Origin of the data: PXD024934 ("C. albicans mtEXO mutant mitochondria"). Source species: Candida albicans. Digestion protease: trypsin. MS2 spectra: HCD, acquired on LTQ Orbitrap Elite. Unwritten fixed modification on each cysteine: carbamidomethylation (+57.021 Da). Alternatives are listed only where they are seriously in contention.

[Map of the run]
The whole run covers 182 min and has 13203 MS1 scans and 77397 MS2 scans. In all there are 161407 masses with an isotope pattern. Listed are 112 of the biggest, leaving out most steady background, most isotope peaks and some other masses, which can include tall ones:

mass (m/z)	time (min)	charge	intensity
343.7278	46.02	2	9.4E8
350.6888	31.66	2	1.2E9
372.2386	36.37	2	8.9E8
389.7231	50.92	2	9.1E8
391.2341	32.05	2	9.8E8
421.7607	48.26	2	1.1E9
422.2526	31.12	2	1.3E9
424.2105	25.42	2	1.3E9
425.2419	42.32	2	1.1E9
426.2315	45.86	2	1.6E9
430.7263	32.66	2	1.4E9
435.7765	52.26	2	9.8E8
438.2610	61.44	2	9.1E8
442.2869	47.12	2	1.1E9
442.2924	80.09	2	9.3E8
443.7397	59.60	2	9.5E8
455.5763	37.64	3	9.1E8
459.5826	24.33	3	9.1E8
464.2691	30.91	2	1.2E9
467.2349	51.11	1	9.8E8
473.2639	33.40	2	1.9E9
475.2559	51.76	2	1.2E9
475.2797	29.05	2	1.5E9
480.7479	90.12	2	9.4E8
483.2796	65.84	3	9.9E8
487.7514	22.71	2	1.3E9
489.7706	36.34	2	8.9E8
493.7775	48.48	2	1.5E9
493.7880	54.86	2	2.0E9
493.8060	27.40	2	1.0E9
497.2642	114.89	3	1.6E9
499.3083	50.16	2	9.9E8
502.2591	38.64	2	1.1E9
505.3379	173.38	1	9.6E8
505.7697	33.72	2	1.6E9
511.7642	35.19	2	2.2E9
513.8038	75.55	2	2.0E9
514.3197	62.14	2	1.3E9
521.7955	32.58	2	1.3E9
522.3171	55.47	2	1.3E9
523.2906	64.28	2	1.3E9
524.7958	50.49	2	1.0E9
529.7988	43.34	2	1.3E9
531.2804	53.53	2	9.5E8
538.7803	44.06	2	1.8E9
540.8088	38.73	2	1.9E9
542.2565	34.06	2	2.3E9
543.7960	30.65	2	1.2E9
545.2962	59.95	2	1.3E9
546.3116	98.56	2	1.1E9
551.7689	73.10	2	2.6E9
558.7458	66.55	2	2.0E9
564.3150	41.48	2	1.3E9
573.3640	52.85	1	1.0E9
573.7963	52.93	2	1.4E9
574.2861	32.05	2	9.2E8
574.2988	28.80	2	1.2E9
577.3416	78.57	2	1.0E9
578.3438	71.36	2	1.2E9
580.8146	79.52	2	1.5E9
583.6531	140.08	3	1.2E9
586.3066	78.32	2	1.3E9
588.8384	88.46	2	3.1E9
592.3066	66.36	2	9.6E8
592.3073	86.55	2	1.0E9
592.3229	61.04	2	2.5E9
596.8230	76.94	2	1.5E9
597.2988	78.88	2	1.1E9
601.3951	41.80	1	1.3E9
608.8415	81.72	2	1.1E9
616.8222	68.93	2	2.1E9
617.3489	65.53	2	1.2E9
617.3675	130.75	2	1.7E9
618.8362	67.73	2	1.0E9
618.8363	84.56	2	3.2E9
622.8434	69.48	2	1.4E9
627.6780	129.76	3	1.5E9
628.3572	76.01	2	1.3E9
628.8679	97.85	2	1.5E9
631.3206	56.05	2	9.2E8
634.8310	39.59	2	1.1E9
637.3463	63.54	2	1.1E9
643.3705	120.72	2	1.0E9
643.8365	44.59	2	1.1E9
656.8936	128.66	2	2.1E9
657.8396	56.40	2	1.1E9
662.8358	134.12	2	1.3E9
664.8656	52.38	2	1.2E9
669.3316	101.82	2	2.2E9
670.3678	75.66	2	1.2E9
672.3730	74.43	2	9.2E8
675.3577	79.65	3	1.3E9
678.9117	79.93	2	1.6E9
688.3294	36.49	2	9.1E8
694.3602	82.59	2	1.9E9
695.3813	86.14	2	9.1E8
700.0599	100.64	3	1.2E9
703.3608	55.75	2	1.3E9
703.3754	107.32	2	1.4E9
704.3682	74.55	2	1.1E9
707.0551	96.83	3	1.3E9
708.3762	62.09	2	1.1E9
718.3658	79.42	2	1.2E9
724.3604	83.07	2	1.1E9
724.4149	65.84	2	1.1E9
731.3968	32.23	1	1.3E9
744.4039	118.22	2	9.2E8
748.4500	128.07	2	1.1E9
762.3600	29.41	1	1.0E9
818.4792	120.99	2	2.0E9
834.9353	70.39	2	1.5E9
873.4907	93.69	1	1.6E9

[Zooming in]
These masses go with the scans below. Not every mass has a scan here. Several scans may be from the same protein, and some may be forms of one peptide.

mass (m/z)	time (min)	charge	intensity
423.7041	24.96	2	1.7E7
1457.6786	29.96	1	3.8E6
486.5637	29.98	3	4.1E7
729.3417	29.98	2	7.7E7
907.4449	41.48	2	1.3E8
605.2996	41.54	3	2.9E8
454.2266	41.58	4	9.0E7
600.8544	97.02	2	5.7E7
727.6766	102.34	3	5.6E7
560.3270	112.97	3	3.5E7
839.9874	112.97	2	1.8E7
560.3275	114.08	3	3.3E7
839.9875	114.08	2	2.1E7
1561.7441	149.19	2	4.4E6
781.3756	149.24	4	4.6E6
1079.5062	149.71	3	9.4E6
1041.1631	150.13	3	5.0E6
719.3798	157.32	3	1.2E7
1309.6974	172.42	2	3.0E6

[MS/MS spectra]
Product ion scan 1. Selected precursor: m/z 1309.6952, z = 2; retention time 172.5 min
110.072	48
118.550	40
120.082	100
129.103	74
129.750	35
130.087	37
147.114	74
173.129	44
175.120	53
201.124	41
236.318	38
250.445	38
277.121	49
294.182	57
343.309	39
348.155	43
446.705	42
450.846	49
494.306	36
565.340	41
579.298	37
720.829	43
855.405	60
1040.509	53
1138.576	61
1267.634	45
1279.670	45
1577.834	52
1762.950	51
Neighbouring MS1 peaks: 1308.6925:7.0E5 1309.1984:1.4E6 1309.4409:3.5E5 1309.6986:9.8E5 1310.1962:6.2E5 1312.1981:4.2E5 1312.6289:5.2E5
Labelled peaks: 147.114 (y1 +K), 294.182 (y2 +F), 494.306 (y4 +SL), 565.340 (y5 +A), 1577.834 (y16), 277.121 (b2 +FE), 348.155 (b3 +A), 855.405 (b8), 1138.576 (b11 +AIV), 1267.634 (b12 +E), 129.103 (y1-H2O), 130.087 (y1-NH3), 173.129 (internal TV-CO), 201.124 (internal TV), 110.072 (imm(H)), 120.082 (imm(F))
Likeliest peptide: FEALAAHDAIVEASGALNTVAASLFK isolated at M+2
Confidence in the match: very likely, 85%
Runners-up: anything else (long shot, 15%)
Protein: fumarate hydratase (FOB64_001628, A0A8H6C4P0)

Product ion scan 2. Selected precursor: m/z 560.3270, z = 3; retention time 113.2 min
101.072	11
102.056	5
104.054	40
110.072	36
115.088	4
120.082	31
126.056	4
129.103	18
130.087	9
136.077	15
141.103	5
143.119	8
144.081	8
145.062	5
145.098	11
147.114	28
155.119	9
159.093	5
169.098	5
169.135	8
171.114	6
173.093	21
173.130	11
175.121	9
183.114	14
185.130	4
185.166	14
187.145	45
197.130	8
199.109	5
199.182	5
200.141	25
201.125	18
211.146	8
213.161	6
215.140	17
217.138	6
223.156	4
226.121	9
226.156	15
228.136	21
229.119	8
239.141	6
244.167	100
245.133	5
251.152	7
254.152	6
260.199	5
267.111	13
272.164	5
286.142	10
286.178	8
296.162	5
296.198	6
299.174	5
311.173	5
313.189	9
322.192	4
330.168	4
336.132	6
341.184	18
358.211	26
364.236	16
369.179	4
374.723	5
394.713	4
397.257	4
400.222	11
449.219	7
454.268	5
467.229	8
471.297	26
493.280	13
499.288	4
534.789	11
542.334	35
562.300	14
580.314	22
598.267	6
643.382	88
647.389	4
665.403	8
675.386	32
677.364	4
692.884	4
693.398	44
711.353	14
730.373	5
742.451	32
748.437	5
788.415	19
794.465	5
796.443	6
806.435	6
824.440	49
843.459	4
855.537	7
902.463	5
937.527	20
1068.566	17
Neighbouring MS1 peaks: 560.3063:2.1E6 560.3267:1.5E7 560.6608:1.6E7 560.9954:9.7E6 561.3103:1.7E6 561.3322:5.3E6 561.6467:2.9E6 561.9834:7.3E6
Labelled peaks: 147.114 (y1 +K), 244.167 (y2 +P), 358.211 (y3 +N), 471.297 (y4 +L), 542.334 (y5 +A), 643.382 (y6 +T), 322.192 (y6²⁺), 742.451 (y7 +V), 855.537 (y8 +L), 364.236 (b3 +LLH), 493.280 (b4 +E), 580.314 (b5 +S), 693.398 (b6 +L), 824.440 (b7 +M), 937.527 (b8 +L), 129.103 (y1-H2O), 130.087 (y1-NH3), 226.156 (y2-H2O), 341.184 (y3-NH3), 454.268 (y4-NH3), 313.189 (y6-H2O²⁺), 562.300 (b5-H2O), 675.386 (b6-H2O), 806.435 (b7-H2O), 199.182 (a2), 665.403 (a6), 796.443 (a7), 145.098 (internal TA-CO), 173.093 (internal TA), 173.130 (internal SL-CO), 183.114 (internal SL-H2O), 185.130 (internal AL), 185.166 (internal LV-CO), 200.141 (internal LN-CO), 201.125 (internal SL), 213.161 (internal LV), 217.138 (internal LM-CO), 223.156 (internal LH-CO), 228.136 (internal LN), 245.133 (internal LM), 251.152 (internal LH), 254.152 (internal VTA-H2O), 267.111 (internal HE), 272.164 (internal VTA), 286.178 (internal TAL), 299.174 (internal ALN), 330.168 (internal ESL), 400.222 (internal TALN), 467.229 (internal LHES), 102.056 (imm(E)), 104.054 (imm(M)), 110.072 (imm(H))
Likeliest peptide: LLHESLMLVTALNPK
Confidence in the match: near certain, 99%
Runners-up: none close
Protein: fumarate hydratase (FOB64_001628, A0A8H6C4P0)

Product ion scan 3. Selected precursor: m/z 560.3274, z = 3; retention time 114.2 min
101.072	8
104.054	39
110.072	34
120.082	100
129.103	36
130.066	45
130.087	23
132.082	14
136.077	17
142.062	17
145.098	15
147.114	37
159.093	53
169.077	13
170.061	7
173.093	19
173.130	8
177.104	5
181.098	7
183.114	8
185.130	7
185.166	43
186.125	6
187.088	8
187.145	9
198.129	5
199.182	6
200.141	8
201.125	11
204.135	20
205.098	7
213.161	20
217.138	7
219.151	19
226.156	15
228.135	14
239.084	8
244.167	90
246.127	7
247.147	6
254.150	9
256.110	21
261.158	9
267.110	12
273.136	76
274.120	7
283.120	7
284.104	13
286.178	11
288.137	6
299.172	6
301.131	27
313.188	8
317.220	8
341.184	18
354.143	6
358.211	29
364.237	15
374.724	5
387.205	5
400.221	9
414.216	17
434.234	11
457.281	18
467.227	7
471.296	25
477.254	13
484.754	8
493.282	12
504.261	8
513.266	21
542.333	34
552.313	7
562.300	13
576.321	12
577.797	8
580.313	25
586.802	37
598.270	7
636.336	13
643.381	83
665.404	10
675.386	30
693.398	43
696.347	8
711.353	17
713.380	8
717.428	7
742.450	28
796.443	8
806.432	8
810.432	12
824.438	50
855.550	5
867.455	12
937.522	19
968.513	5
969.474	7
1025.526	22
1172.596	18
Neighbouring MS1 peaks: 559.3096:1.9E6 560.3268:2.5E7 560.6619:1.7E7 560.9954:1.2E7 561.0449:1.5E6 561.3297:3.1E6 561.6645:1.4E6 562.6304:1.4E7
Same precursor as scan 2. The peaks in common include that scan's b8, y1, y2, y3, y4, y5, y6 and y7.
Labelled peaks: 147.114 (y1 +K), 244.167 (y2 +P), 358.211 (y3 +N), 471.296 (y4 +L), 542.333 (y5 +A), 643.381 (y6 +T), 742.450 (y7 +V), 364.237 (b3 +LLH), 493.282 (b4 +E), 247.147 (b4²⁺), 580.313 (b5 +S), 693.398 (b6 +L), 824.438 (b7 +M), 937.522 (b8 +L), 129.103 (y1-H2O), 130.087 (y1-NH3), 226.156 (y2-H2O), 341.184 (y3-NH3), 313.188 (y6-H2O²⁺), 562.300 (b5-H2O), 675.386 (b6-H2O), 806.432 (b7-H2O), 199.182 (a2), 665.404 (a6), 796.443 (a7), 286.178 (internal TAL), 299.172 (internal ALN), 354.143 (internal HES), 400.221 (internal TALN), 467.227 (internal LHES), 104.054 (imm(M)), 110.072 (imm(H))
Likeliest peptide: LLHESLMLVTALNPK
Confidence in the match: near certain, 99%
Runners-up: none close
Protein: fumarate hydratase (FOB64_001628, A0A8H6C4P0)

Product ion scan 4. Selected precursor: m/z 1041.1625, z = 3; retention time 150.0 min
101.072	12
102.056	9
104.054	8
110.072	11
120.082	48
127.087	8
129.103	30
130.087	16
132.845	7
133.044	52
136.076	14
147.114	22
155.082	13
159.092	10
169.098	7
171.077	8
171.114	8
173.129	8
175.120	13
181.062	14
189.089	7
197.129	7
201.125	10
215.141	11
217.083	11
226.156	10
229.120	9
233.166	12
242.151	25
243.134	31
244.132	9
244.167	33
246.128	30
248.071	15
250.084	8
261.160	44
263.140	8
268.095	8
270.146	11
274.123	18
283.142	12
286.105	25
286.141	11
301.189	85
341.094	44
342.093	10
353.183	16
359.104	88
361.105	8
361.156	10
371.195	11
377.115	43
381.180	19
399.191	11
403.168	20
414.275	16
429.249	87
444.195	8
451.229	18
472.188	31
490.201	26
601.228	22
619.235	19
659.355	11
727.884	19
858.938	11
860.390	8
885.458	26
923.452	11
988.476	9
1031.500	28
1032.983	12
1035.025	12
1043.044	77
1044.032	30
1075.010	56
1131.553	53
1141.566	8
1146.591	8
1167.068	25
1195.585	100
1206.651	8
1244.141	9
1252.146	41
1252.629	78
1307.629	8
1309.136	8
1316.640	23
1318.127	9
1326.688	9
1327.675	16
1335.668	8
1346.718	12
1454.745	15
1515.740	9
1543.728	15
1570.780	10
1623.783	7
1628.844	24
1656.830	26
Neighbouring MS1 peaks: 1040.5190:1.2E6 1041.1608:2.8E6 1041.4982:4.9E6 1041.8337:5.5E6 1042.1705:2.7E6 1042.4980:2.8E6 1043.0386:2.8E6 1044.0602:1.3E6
Labelled peaks: 147.114 (y1 +K), 244.167 (y2 +P), 301.189 (y3 +G), 414.275 (y4 +I), 659.355 (y6 +NM), 885.458 (y8 +PE), 1326.688 (y11 +WVR), 1454.745 (y12 +Q), 727.884 (y12²⁺), 858.938 (y14²⁺ +FD), 923.452 (y15²⁺ +E), 1031.500 (y17²⁺ +SE), 1075.010 (y18²⁺ +S), 1131.553 (y19²⁺ +L), 1167.068 (y20²⁺ +A), 1195.585 (y21²⁺ +G), 1252.146 (y22²⁺ +L), 1316.640 (y23²⁺ +E), 217.083 (b2 +ES), 377.115 (b3 +C), 490.201 (b4 +L), 619.235 (b5 +E), 860.390 (b8 +LGA), 129.103 (y1-H2O), 130.087 (y1-NH3), 226.156 (y2-H2O), 1307.629 (y23-H2O²⁺), 359.104 (b3-H2O), 472.188 (b4-H2O), 601.228 (b5-H2O), 102.056 (a1), 189.089 (a2), 127.087 (internal GP-CO), 155.082 (internal GP), 171.114 (internal LG), 173.129 (internal LS-CO), 201.125 (internal LS), 215.141 (internal LE-CO), 242.151 (internal LGA), 243.134 (internal LE), 246.128 (internal CL-CO), 248.071 (internal SC), 274.123 (internal CL), 361.156 (internal SCL), 371.195 (internal ELGA), 403.168 (internal CLE), 101.072 (imm(Q)), 104.054 (imm(M)), 120.082 (imm(F)), 133.044 (imm(C(cam))), 159.092 (imm(W))
Likeliest peptide: ESCLELGALSSEEFDQWVRPENMIGPK
Confidence in the match: near certain, 99%
Runners-up: none close
Protein: fumarate hydratase (FOB64_001628, A0A8H6C4P0)

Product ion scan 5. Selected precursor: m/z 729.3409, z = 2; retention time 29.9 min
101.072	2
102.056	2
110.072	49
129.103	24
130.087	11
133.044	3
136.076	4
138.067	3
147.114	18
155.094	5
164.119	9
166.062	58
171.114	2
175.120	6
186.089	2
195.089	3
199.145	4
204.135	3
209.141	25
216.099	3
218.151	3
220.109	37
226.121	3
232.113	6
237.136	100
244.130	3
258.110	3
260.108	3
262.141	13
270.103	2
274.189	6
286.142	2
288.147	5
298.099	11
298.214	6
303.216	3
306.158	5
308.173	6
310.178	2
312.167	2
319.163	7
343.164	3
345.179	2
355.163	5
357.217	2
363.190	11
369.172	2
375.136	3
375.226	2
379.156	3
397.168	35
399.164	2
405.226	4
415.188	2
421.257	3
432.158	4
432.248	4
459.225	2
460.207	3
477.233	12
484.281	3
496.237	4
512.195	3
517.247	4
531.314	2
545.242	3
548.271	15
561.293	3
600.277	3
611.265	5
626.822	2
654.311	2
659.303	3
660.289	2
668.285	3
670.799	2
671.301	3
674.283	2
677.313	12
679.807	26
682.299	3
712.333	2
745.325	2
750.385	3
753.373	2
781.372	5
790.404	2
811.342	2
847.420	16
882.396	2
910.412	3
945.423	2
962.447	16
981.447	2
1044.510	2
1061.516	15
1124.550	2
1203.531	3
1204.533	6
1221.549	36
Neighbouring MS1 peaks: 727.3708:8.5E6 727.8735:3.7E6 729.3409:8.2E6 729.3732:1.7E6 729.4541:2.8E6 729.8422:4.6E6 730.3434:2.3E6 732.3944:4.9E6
Labelled peaks: 147.114 (y1 +K), 262.141 (y2 +D), 363.190 (y3 +T), 477.233 (y4 +N), 548.271 (y5 +A), 677.313 (y6 +E), 790.404 (y7 +I), 847.420 (y8 +G), 962.447 (y9 +D), 1061.516 (y10 +V), 1221.549 (y11 +C), 679.807 (y12²⁺ +H), 237.136 (b2 +VH), 397.168 (b3 +C), 496.237 (b4 +V), 611.265 (b5 +D), 668.285 (b6 +G), 781.372 (b7 +I), 910.412 (b8 +E), 981.447 (b9 +A), 129.103 (y1-H2O), 130.087 (y1-NH3), 244.130 (y2-H2O), 345.179 (y3-H2O), 459.225 (y4-H2O), 460.207 (y4-NH3), 659.303 (y6-H2O), 660.289 (y6-NH3), 945.423 (y9-NH3), 1203.531 (y11-H2O), 1204.533 (y11-NH3), 670.799 (y12-H2O²⁺), 379.156 (b3-H2O), 209.141 (a2), 369.172 (a3), 753.373 (a7), 171.114 (internal GI), 186.089 (internal AN), 216.099 (internal NT), 232.113 (internal CV-CO), 260.108 (internal CV), 270.103 (internal HC-CO), 286.142 (internal DGI), 298.099 (internal HC), 375.136 (internal CVD), 415.188 (internal DGIE), 432.158 (internal CVDG), 512.195 (internal HCVD), 102.056 (imm(E)), 110.072 (imm(H)), 133.044 (imm(C(cam))), 671.301 (y12-H2O²⁺ iso1)
Likeliest peptide: VHCVDGIEANTDK
Confidence in the match: near certain, 99%
Runners-up: none close
Protein: fumarate hydratase (FOB64_001628, A0A8H6C4P0)

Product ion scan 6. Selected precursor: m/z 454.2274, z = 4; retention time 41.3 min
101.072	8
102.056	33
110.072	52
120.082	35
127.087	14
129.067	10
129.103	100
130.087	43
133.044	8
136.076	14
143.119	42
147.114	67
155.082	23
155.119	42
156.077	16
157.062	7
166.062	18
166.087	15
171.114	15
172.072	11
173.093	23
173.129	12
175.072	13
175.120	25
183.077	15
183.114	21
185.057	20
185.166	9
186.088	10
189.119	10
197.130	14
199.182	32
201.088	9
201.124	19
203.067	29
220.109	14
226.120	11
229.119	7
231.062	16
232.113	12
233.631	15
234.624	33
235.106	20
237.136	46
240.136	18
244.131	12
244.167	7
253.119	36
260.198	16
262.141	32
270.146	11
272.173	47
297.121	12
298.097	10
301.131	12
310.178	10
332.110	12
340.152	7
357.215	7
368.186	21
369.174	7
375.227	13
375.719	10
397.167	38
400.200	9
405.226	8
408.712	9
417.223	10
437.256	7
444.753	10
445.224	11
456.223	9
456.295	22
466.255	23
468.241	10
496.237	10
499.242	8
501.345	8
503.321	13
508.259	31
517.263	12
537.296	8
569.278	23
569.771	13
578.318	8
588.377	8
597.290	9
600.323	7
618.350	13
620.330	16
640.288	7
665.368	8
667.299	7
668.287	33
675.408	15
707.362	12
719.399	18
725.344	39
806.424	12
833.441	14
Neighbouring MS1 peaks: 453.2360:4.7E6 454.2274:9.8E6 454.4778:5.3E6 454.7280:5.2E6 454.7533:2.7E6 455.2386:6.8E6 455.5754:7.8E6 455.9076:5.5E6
Against scan 5, the neutral mass is about 356.21 Da heavier. Recurring here: scan 5's b2, b3, b4, b6, y1 and y2. Moved by the same mass: scan 5's y3 to 719.399 (y6 here), y4 to 833.441 (y7 here).
Labelled peaks: 147.114 (y1 +K), 262.141 (y2 +D), 375.227 (y3 +I), 503.321 (y4 +K), 618.350 (y5 +D), 719.399 (y6 +T), 833.441 (y7 +N), 417.223 (y7²⁺), 517.263 (y9²⁺ +EA), 237.136 (b2 +VH), 397.167 (b3 +C), 496.237 (b4 +V), 668.287 (b6 +DG), 129.103 (y1-H2O), 130.087 (y1-NH3), 244.131 (y2-H2O), 357.215 (y3-H2O), 408.712 (y7-NH3²⁺), 508.259 (y9-H2O²⁺), 369.174 (a3), 468.241 (a4), 640.288 (a6), 102.056 (imm(E)), 110.072 (imm(H)), 133.044 (imm(C(cam)))
Likeliest peptide: VHCVDGIEANTDKIDK
Confidence in the match: near certain, 99%
Runners-up: none close
Protein: fumarate hydratase (FOB64_001628, A0A8H6C4P0)

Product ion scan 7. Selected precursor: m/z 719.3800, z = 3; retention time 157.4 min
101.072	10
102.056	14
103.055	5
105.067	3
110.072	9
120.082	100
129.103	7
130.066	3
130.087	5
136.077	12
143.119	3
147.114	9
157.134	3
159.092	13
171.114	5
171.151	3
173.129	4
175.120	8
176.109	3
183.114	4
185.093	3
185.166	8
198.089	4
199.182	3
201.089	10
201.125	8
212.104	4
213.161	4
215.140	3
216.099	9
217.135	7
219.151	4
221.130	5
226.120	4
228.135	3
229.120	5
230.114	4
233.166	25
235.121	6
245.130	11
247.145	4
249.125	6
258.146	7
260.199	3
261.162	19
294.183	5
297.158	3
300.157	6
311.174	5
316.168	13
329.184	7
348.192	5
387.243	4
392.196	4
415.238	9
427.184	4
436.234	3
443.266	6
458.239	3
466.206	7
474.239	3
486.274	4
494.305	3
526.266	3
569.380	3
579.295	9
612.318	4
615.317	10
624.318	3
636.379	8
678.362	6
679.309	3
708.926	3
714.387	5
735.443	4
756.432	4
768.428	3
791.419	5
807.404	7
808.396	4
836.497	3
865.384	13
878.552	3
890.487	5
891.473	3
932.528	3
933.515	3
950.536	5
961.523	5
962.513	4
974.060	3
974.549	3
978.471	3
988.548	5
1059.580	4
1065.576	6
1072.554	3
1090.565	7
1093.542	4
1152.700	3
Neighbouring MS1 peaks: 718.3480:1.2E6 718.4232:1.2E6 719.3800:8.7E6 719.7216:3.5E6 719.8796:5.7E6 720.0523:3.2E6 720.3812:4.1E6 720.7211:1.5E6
Labelled peaks: 147.114 (y1 +K), 294.183 (y2 +F), 494.305 (y4 +SL), 636.379 (y6 +AA), 735.443 (y7 +V), 836.497 (y8 +T), 950.536 (y9 +N), 198.089 (b4²⁺), 466.206 (b5 +A), 579.295 (b6 +I), 678.362 (b7 +V), 807.404 (b8 +E), 1093.542 (b12), 129.103 (y1-H2O), 130.087 (y1-NH3), 932.528 (y9-H2O), 933.515 (y9-NH3), 474.239 (b10-H2O²⁺), 212.104 (internal AAS-H2O), 216.099 (internal ASG), 230.114 (internal AAS), 300.157 (internal DAI), 311.174 (internal LNT-H2O), 329.184 (internal LNT), 348.192 (internal SLF), 102.056 (imm(E)), 110.072 (imm(H)), 120.082 (imm(F))
Likeliest peptide: AAHDAIVEASGALNTVAASLFK
Confidence in the match: very likely, 90%
Runners-up: none close
Protein: fumarate hydratase (FOB64_001628, A0A8H6C4P0)

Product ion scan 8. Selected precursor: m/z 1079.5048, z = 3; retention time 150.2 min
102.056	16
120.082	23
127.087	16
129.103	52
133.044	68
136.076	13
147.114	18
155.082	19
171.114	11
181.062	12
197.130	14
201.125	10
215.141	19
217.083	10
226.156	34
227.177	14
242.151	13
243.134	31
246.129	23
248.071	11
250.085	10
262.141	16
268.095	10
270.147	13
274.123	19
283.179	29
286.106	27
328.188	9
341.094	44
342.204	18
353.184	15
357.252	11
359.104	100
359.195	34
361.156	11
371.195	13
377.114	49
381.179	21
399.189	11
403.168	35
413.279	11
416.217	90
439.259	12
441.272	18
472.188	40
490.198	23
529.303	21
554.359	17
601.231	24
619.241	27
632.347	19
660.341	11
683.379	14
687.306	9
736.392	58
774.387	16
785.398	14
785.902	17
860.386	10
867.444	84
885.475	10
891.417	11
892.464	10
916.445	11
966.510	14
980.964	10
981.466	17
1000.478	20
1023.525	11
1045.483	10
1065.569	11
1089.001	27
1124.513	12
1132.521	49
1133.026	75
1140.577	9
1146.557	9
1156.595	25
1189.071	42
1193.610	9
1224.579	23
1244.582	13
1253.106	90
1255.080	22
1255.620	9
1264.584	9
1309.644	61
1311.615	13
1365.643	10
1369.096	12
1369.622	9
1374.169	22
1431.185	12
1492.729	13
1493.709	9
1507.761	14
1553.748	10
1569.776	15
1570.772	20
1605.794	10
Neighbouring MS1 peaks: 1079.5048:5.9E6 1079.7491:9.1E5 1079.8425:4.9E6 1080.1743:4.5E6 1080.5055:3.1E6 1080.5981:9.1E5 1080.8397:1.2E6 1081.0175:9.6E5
Against scan 4, this peptide measures about 115.03 Da heavier. Shared peaks include scan 4's b2, b3, b4, b5 and b8. Moved by the same mass: scan 4's y1 to 262.141 (y2 here), y2 to 359.195 (y3 here), y3 to 416.217 (y4 here), y4 to 529.303 (y5 here), y6 to 774.387 (y7 here).
Labelled peaks: 262.141 (y2 +KD), 359.195 (y3 +P), 416.217 (y4 +G), 529.303 (y5 +I), 660.341 (y6 +M), 774.387 (y7 +N), 1000.478 (y9 +PE), 1156.595 (y10 +R), 1569.776 (y13 +QWV), 785.398 (y13²⁺), 916.445 (y15²⁺ +FD), 980.964 (y16²⁺ +E), 1045.483 (y17²⁺ +E), 1089.001 (y18²⁺ +S), 1132.521 (y19²⁺ +S), 1189.071 (y20²⁺ +L), 1224.579 (y21²⁺ +A), 1253.106 (y22²⁺ +G), 1309.644 (y23²⁺ +L), 1374.169 (y24²⁺ +E), 217.083 (b2 +ES), 377.114 (b3 +C), 490.198 (b4 +L), 619.241 (b5 +E), 860.386 (b8 +LGA), 399.189 (y4-NH3), 1244.582 (y22-NH3²⁺), 1365.643 (y24-NH3²⁺), 359.104 (b3-H2O), 472.188 (b4-H2O), 601.231 (b5-H2O), 102.056 (a1), 127.087 (internal GP-CO), 155.082 (internal GP), 171.114 (internal LG), 201.125 (internal LS), 215.141 (internal LE-CO), 226.156 (internal PK), 242.151 (internal LGA), 243.134 (internal LE), 246.129 (internal CL-CO), 248.071 (internal SC), 274.123 (internal CL), 283.179 (internal GPK), 361.156 (internal SCL), 371.195 (internal ELGA), 403.168 (internal CLE), 120.082 (imm(F)), 133.044 (imm(C(cam))), 785.902 (y13²⁺ iso1), 981.466 (y16²⁺ iso1), 1133.026 (y19²⁺ iso1), 1570.772 (y13 iso1)
Likeliest peptide: ESCLELGALSSEEFDQWVRPENMIGPKD
Confidence in the match: near certain, 99%
Runners-up: none close
Protein: fumarate hydratase (FOB64_001628, A0A8H6C4P0)

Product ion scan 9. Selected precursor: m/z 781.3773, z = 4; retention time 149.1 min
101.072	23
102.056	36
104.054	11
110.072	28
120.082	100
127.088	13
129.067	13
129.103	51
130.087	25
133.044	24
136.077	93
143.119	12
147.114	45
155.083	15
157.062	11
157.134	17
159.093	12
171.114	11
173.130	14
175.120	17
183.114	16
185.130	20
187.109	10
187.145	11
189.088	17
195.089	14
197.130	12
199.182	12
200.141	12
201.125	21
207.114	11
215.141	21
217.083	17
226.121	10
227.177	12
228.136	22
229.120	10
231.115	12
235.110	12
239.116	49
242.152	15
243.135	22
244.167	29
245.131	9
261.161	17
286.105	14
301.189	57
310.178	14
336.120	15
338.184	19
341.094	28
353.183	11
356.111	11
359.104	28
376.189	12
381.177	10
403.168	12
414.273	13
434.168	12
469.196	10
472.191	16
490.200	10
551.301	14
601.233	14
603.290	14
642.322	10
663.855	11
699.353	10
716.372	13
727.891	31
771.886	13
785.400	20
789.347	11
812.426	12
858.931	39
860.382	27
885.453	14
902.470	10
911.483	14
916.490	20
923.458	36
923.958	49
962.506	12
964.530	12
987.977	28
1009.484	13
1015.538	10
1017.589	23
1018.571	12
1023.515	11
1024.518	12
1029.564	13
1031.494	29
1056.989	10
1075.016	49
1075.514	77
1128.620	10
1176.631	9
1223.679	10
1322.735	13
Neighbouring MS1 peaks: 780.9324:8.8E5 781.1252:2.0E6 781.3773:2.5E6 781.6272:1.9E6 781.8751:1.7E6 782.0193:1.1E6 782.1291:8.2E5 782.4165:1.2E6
Labelled peaks: 147.114 (y1 +K), 244.167 (y2 +P), 301.189 (y3 +G), 414.273 (y4 +I), 885.453 (y8), 663.855 (y11²⁺ +WVR), 727.891 (y12²⁺ +Q), 785.400 (y13²⁺ +D), 858.931 (y14²⁺ +F), 923.458 (y15²⁺ +E), 987.977 (y16²⁺ +E), 1031.494 (y17²⁺ +S), 1075.016 (y18²⁺ +S), 217.083 (b2 +ES), 490.200 (b4 +CL), 789.347 (b7 +ELG), 860.382 (b8 +A), 129.103 (y1-H2O), 130.087 (y1-NH3), 1024.518 (y9-NH3), 359.104 (b3-H2O), 472.191 (b4-H2O), 601.233 (b5-H2O), 102.056 (a1), 189.088 (a2), 242.152 (internal LGA), 403.168 (internal CLE), 101.072 (imm(Q)), 104.054 (imm(M)), 120.082 (imm(F)), 133.044 (imm(C(cam))), 159.093 (imm(W)), 923.958 (y15²⁺ iso1), 1075.514 (y18²⁺ iso1)
Likeliest peptide: ESCLELGALSSEEFDQWVRPENMIGPK isolated at M+1
Confidence in the match: near certain, 99%
Runners-up: none close
Protein: fumarate hydratase (FOB64_001628, A0A8H6C4P0)

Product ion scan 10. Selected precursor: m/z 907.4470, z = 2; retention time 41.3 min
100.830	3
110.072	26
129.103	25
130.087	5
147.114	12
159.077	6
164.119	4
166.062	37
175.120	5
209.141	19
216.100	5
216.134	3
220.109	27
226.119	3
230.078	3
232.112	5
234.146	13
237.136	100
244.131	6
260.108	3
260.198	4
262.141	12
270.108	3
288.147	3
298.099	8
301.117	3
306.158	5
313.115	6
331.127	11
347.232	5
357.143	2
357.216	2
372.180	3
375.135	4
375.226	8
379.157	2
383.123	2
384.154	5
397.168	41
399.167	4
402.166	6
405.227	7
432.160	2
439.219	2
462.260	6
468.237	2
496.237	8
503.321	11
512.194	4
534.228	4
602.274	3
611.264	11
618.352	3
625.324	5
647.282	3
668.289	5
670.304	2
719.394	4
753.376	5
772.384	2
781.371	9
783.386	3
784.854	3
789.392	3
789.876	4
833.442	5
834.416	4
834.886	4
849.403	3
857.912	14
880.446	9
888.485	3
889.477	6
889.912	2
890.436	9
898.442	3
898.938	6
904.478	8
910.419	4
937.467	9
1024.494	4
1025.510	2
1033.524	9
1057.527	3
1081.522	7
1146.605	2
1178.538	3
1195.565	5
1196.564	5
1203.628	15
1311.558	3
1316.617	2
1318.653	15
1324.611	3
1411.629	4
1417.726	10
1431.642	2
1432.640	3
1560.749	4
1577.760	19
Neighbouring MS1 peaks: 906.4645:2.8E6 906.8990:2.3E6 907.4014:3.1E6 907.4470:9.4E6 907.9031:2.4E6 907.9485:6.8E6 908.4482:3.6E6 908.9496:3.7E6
The same neutral mass as scan 6, at another charge and at about the same time. The peaks in common include scan 6's b6, y1, y2, y3, y4, y5, y6 and y7.
Labelled peaks: 147.114 (y1 +K), 262.141 (y2 +D), 375.226 (y3 +I), 503.321 (y4 +K), 618.352 (y5 +D), 719.394 (y6 +T), 833.442 (y7 +N), 904.478 (y8 +A), 1033.524 (y9 +E), 1146.605 (y10 +I), 1203.628 (y11 +G), 1318.653 (y12 +D), 1417.726 (y13 +V), 1577.760 (y14 +C), 857.912 (y15²⁺ +H), 237.136 (b2 +VH), 397.168 (b3 +C), 496.237 (b4 +V), 611.264 (b5 +D), 668.289 (b6 +G), 781.371 (b7 +I), 910.419 (b8 +E), 129.103 (y1-H2O), 130.087 (y1-NH3), 244.131 (y2-H2O), 357.216 (y3-H2O), 849.403 (y15-NH3²⁺), 379.157 (b3-H2O), 1178.538 (b11-H2O), 647.282 (b12-H2O²⁺), 209.141 (a2), 753.376 (a7), 898.442 (precursor-H2O²⁺), 898.938 (precursor-NH3²⁺), 216.100 (internal NT), 232.112 (internal CV-CO), 260.108 (internal CV), 298.099 (internal HC), 313.115 (internal NTD-H2O), 331.127 (internal NTD), 375.135 (internal CVD), 402.166 (internal ANTD), 432.160 (internal CVDG), 512.194 (internal HCVD), 110.072 (imm(H))
Likeliest peptide: VHCVDGIEANTDKIDK
Confidence in the match: near certain, 99%
Runners-up: none close
Protein: fumarate hydratase (FOB64_001628, A0A8H6C4P0)

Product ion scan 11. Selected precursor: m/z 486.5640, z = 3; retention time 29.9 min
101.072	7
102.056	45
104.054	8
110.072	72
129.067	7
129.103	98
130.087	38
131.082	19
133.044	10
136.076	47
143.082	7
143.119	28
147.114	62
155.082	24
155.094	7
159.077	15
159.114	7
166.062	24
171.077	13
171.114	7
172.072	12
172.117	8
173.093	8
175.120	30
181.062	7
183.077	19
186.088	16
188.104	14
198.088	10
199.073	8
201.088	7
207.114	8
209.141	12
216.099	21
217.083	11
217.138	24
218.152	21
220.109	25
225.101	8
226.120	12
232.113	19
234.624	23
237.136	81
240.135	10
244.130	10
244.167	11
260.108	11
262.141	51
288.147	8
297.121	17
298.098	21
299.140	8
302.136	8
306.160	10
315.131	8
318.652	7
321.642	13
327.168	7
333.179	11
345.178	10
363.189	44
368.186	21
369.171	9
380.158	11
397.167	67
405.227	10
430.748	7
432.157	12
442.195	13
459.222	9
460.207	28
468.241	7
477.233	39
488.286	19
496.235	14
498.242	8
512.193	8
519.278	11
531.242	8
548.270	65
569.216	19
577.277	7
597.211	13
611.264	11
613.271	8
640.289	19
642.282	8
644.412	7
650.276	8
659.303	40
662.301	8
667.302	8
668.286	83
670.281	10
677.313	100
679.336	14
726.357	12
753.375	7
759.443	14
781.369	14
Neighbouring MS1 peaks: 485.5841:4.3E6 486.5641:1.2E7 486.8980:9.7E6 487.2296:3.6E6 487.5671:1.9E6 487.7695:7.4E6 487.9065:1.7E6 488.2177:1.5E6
Same neutral mass as scan 5, in a different charge state and at about the same time. The peaks in common include scan 5's b6, b7, y1, y2, y3, y4, y5 and y6.
Labelled peaks: 147.114 (y1 +K), 262.141 (y2 +D), 363.189 (y3 +T), 477.233 (y4 +N), 548.270 (y5 +A), 677.313 (y6 +E), 237.136 (b2 +VH), 397.167 (b3 +C), 496.235 (b4 +V), 611.264 (b5 +D), 668.286 (b6 +G), 781.369 (b7 +I), 129.103 (y1-H2O), 130.087 (y1-NH3), 244.130 (y2-H2O), 345.178 (y3-H2O), 173.093 (y3-H2O²⁺), 459.222 (y4-H2O), 460.207 (y4-NH3), 531.242 (y5-NH3), 659.303 (y6-H2O), 650.276 (b6-H2O), 209.141 (a2), 369.171 (a3), 468.241 (a4), 640.289 (a6), 753.375 (a7), 143.119 (internal GI-CO), 171.114 (internal GI), 183.077 (internal EA-H2O), 186.088 (internal AN), 188.104 (internal NT-CO), 198.088 (internal NT-H2O), 199.073 (internal TD-H2O), 201.088 (internal EA), 216.099 (internal NT), 217.083 (internal TD), 232.113 (internal CV-CO), 260.108 (internal CV), 297.121 (internal EAN-H2O), 298.098 (internal HC), 315.131 (internal EAN), 432.157 (internal CVDG), 512.193 (internal HCVD), 102.056 (imm(E)), 110.072 (imm(H)), 133.044 (imm(C(cam)))
Likeliest peptide: VHCVDGIEANTDK
Confidence in the match: near certain, 99%
Runners-up: none close
Protein: fumarate hydratase (FOB64_001628, A0A8H6C4P0)

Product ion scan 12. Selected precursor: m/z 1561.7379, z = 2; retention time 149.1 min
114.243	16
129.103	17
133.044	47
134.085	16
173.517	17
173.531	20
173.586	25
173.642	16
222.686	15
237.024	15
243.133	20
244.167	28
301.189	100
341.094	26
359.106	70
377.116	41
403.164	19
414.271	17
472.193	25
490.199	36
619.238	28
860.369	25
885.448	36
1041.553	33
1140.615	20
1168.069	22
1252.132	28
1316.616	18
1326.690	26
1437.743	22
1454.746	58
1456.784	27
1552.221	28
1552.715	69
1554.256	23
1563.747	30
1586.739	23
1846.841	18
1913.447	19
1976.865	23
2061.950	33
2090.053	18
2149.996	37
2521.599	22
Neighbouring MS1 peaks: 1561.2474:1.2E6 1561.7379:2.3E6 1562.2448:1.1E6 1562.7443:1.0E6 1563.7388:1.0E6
Labelled peaks: 244.167 (y2 +PK), 301.189 (y3 +G), 414.271 (y4 +I), 885.448 (y8), 1041.553 (y9 +R), 1140.615 (y10 +V), 1326.690 (y11 +W), 1454.746 (y12 +Q), 2061.950 (y17), 1252.132 (y22²⁺), 1316.616 (y23²⁺ +E), 377.116 (b3 +ESC), 490.199 (b4 +L), 619.238 (b5 +E), 860.369 (b8 +LGA), 129.103 (y1-H2O), 1437.743 (y12-NH3), 359.106 (b3-H2O), 472.193 (b4-H2O), 1552.221 (precursor-H2O²⁺), 1552.715 (precursor-NH3²⁺), 243.133 (internal LE), 403.164 (internal CLE), 133.044 (imm(C(cam)))
Likeliest peptide: ESCLELGALSSEEFDQWVRPENMIGPK isolated at M+1
Confidence in the match: near certain, 99%
Runners-up: none close
Protein: fumarate hydratase (FOB64_001628, A0A8H6C4P0)

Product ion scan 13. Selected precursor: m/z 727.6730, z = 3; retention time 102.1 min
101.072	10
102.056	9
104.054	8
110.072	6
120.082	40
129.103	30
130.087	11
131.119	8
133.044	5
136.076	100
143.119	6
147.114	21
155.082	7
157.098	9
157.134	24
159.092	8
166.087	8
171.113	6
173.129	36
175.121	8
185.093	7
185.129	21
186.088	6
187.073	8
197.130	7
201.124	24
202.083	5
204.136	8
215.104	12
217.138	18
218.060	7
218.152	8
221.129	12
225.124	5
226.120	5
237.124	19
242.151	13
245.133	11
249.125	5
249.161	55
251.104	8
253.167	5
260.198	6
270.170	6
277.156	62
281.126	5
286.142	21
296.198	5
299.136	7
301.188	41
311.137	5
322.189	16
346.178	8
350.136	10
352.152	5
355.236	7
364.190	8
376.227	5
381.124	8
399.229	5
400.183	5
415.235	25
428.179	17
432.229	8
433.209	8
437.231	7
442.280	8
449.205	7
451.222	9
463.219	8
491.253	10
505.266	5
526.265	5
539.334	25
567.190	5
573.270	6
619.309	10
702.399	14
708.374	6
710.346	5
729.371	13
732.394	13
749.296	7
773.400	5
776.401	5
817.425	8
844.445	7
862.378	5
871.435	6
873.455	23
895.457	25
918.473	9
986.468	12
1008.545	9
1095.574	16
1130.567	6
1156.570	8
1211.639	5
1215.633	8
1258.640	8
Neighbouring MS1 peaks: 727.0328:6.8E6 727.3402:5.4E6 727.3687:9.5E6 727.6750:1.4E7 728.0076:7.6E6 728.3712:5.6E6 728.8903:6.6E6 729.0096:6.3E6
Labelled peaks: 147.114 (y1 +K), 204.136 (y2 +G), 301.188 (y3 +P), 432.229 (y4 +M), 776.401 (y8), 873.455 (y9 +P), 437.231 (y9²⁺), 218.060 (b2 +CG), 381.124 (b3 +Y), 567.190 (b5 +GE), 129.103 (y1-H2O), 130.087 (y1-NH3), 749.296 (b7-H2O), 862.378 (b8-H2O), 133.044 (a1), 281.126 (internal PSN-H2O), 299.136 (internal PSN), 350.136 (internal YGE), 428.179 (internal PSNE), 463.219 (internal YGEL), 573.270 (internal PGSSIM), 102.056 (imm(E)), 104.054 (imm(M)), 136.076 (imm(Y))
Likeliest peptide: CGYGELSLPSNEPGSSIMPGK isolated at M+1
Confidence in the match: toss-up, 60%
Runners-up: CGYGELSLPSN[Deamidated]EPGSSIMPGK (long shot, 30%)
The 1 Da shift has two readings: isotope or deamidation.
Protein: fumarate hydratase (FOB64_001628, A0A8H6C4P0)

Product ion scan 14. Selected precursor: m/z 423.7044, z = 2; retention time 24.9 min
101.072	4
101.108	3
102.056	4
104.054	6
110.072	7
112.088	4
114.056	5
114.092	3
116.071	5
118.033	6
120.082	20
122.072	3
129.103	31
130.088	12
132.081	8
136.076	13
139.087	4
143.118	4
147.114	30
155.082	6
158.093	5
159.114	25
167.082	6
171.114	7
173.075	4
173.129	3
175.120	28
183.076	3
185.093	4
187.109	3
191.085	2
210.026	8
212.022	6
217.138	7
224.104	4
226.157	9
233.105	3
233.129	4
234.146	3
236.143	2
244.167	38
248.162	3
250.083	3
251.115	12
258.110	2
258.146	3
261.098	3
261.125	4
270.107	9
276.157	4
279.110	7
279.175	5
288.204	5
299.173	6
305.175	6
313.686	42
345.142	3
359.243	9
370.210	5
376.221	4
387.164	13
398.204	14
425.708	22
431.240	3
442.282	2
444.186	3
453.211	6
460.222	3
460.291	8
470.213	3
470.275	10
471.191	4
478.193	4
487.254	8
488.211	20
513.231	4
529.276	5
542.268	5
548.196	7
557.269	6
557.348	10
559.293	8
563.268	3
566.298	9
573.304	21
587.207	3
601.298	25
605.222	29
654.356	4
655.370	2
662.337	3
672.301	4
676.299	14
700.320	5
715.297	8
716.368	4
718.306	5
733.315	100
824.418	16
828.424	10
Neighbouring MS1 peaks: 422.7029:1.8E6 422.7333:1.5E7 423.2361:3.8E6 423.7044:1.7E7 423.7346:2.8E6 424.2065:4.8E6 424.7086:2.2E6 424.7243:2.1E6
Labelled peaks: 147.114 (y1 +K), 234.146 (y2 +S), 376.221 (y4 +AA), 513.231 (y5 +D[Cation:Na]), 676.299 (y6 +Y), 733.315 (y7 +G), 171.114 (b2 +IG), 471.191 (b4 +YD[Cation:Na]), 129.103 (y1-H2O), 130.088 (y1-NH3), 143.118 (a2), 101.108 (imm(K)), 136.076 (imm(Y))
Likeliest peptide: IGYDAASK, carrying a sodium ion in place of a proton (+21.982 Da) at an undetermined site
Confidence in the match: very likely, 90%
Runners-up: none close
Protein: fumarate hydratase (FOB64_001628, A0A8H6C4P0)

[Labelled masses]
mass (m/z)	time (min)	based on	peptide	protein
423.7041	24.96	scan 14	IGYDAASK plus a sodium ion in place of a proton (+21.982 Da), site not determined	fumarate hydratase (A0A8H6C4P0)
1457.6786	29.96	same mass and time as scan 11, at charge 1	VHCVDGIEANTDK	fumarate hydratase (A0A8H6C4P0)
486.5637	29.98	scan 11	VHCVDGIEANTDK	fumarate hydratase (A0A8H6C4P0)
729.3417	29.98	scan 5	VHCVDGIEANTDK	fumarate hydratase (A0A8H6C4P0)
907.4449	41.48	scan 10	VHCVDGIEANTDKIDK	fumarate hydratase (A0A8H6C4P0)
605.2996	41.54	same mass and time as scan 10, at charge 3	VHCVDGIEANTDKIDK	fumarate hydratase (A0A8H6C4P0)
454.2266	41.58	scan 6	VHCVDGIEANTDKIDK	fumarate hydratase (A0A8H6C4P0)
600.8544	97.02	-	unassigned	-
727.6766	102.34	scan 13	CGYGELSLPSNEPGSSIMPGK isolated at M+1 (uncertain)	fumarate hydratase (A0A8H6C4P0)
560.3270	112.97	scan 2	LLHESLMLVTALNPK	fumarate hydratase (A0A8H6C4P0)
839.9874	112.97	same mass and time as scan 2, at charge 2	LLHESLMLVTALNPK	fumarate hydratase (A0A8H6C4P0)
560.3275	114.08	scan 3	LLHESLMLVTALNPK	fumarate hydratase (A0A8H6C4P0)
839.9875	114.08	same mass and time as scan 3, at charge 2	LLHESLMLVTALNPK	fumarate hydratase (A0A8H6C4P0)
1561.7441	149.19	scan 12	ESCLELGALSSEEFDQWVRPENMIGPK isolated at M+1	fumarate hydratase (A0A8H6C4P0)
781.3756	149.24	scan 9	ESCLELGALSSEEFDQWVRPENMIGPK isolated at M+1	fumarate hydratase (A0A8H6C4P0)
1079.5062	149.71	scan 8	ESCLELGALSSEEFDQWVRPENMIGPKD	fumarate hydratase (A0A8H6C4P0)
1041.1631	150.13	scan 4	ESCLELGALSSEEFDQWVRPENMIGPK	fumarate hydratase (A0A8H6C4P0)
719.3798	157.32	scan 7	AAHDAIVEASGALNTVAASLFK	fumarate hydratase (A0A8H6C4P0)
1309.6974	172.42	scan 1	FEALAAHDAIVEASGALNTVAASLFK isolated at M+2	fumarate hydratase (A0A8H6C4P0)

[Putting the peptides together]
- Scans 1, 2, 3, 4, 5, 6, 7, 8, 9, 10, 11, 12, 13 and 14: 9 peptides of fumarate hydratase (FOB64_001628, A0A8H6C4P0). These scans cover residues 290-315, 329-349, 410-448 and 462-489 of its 489 residues.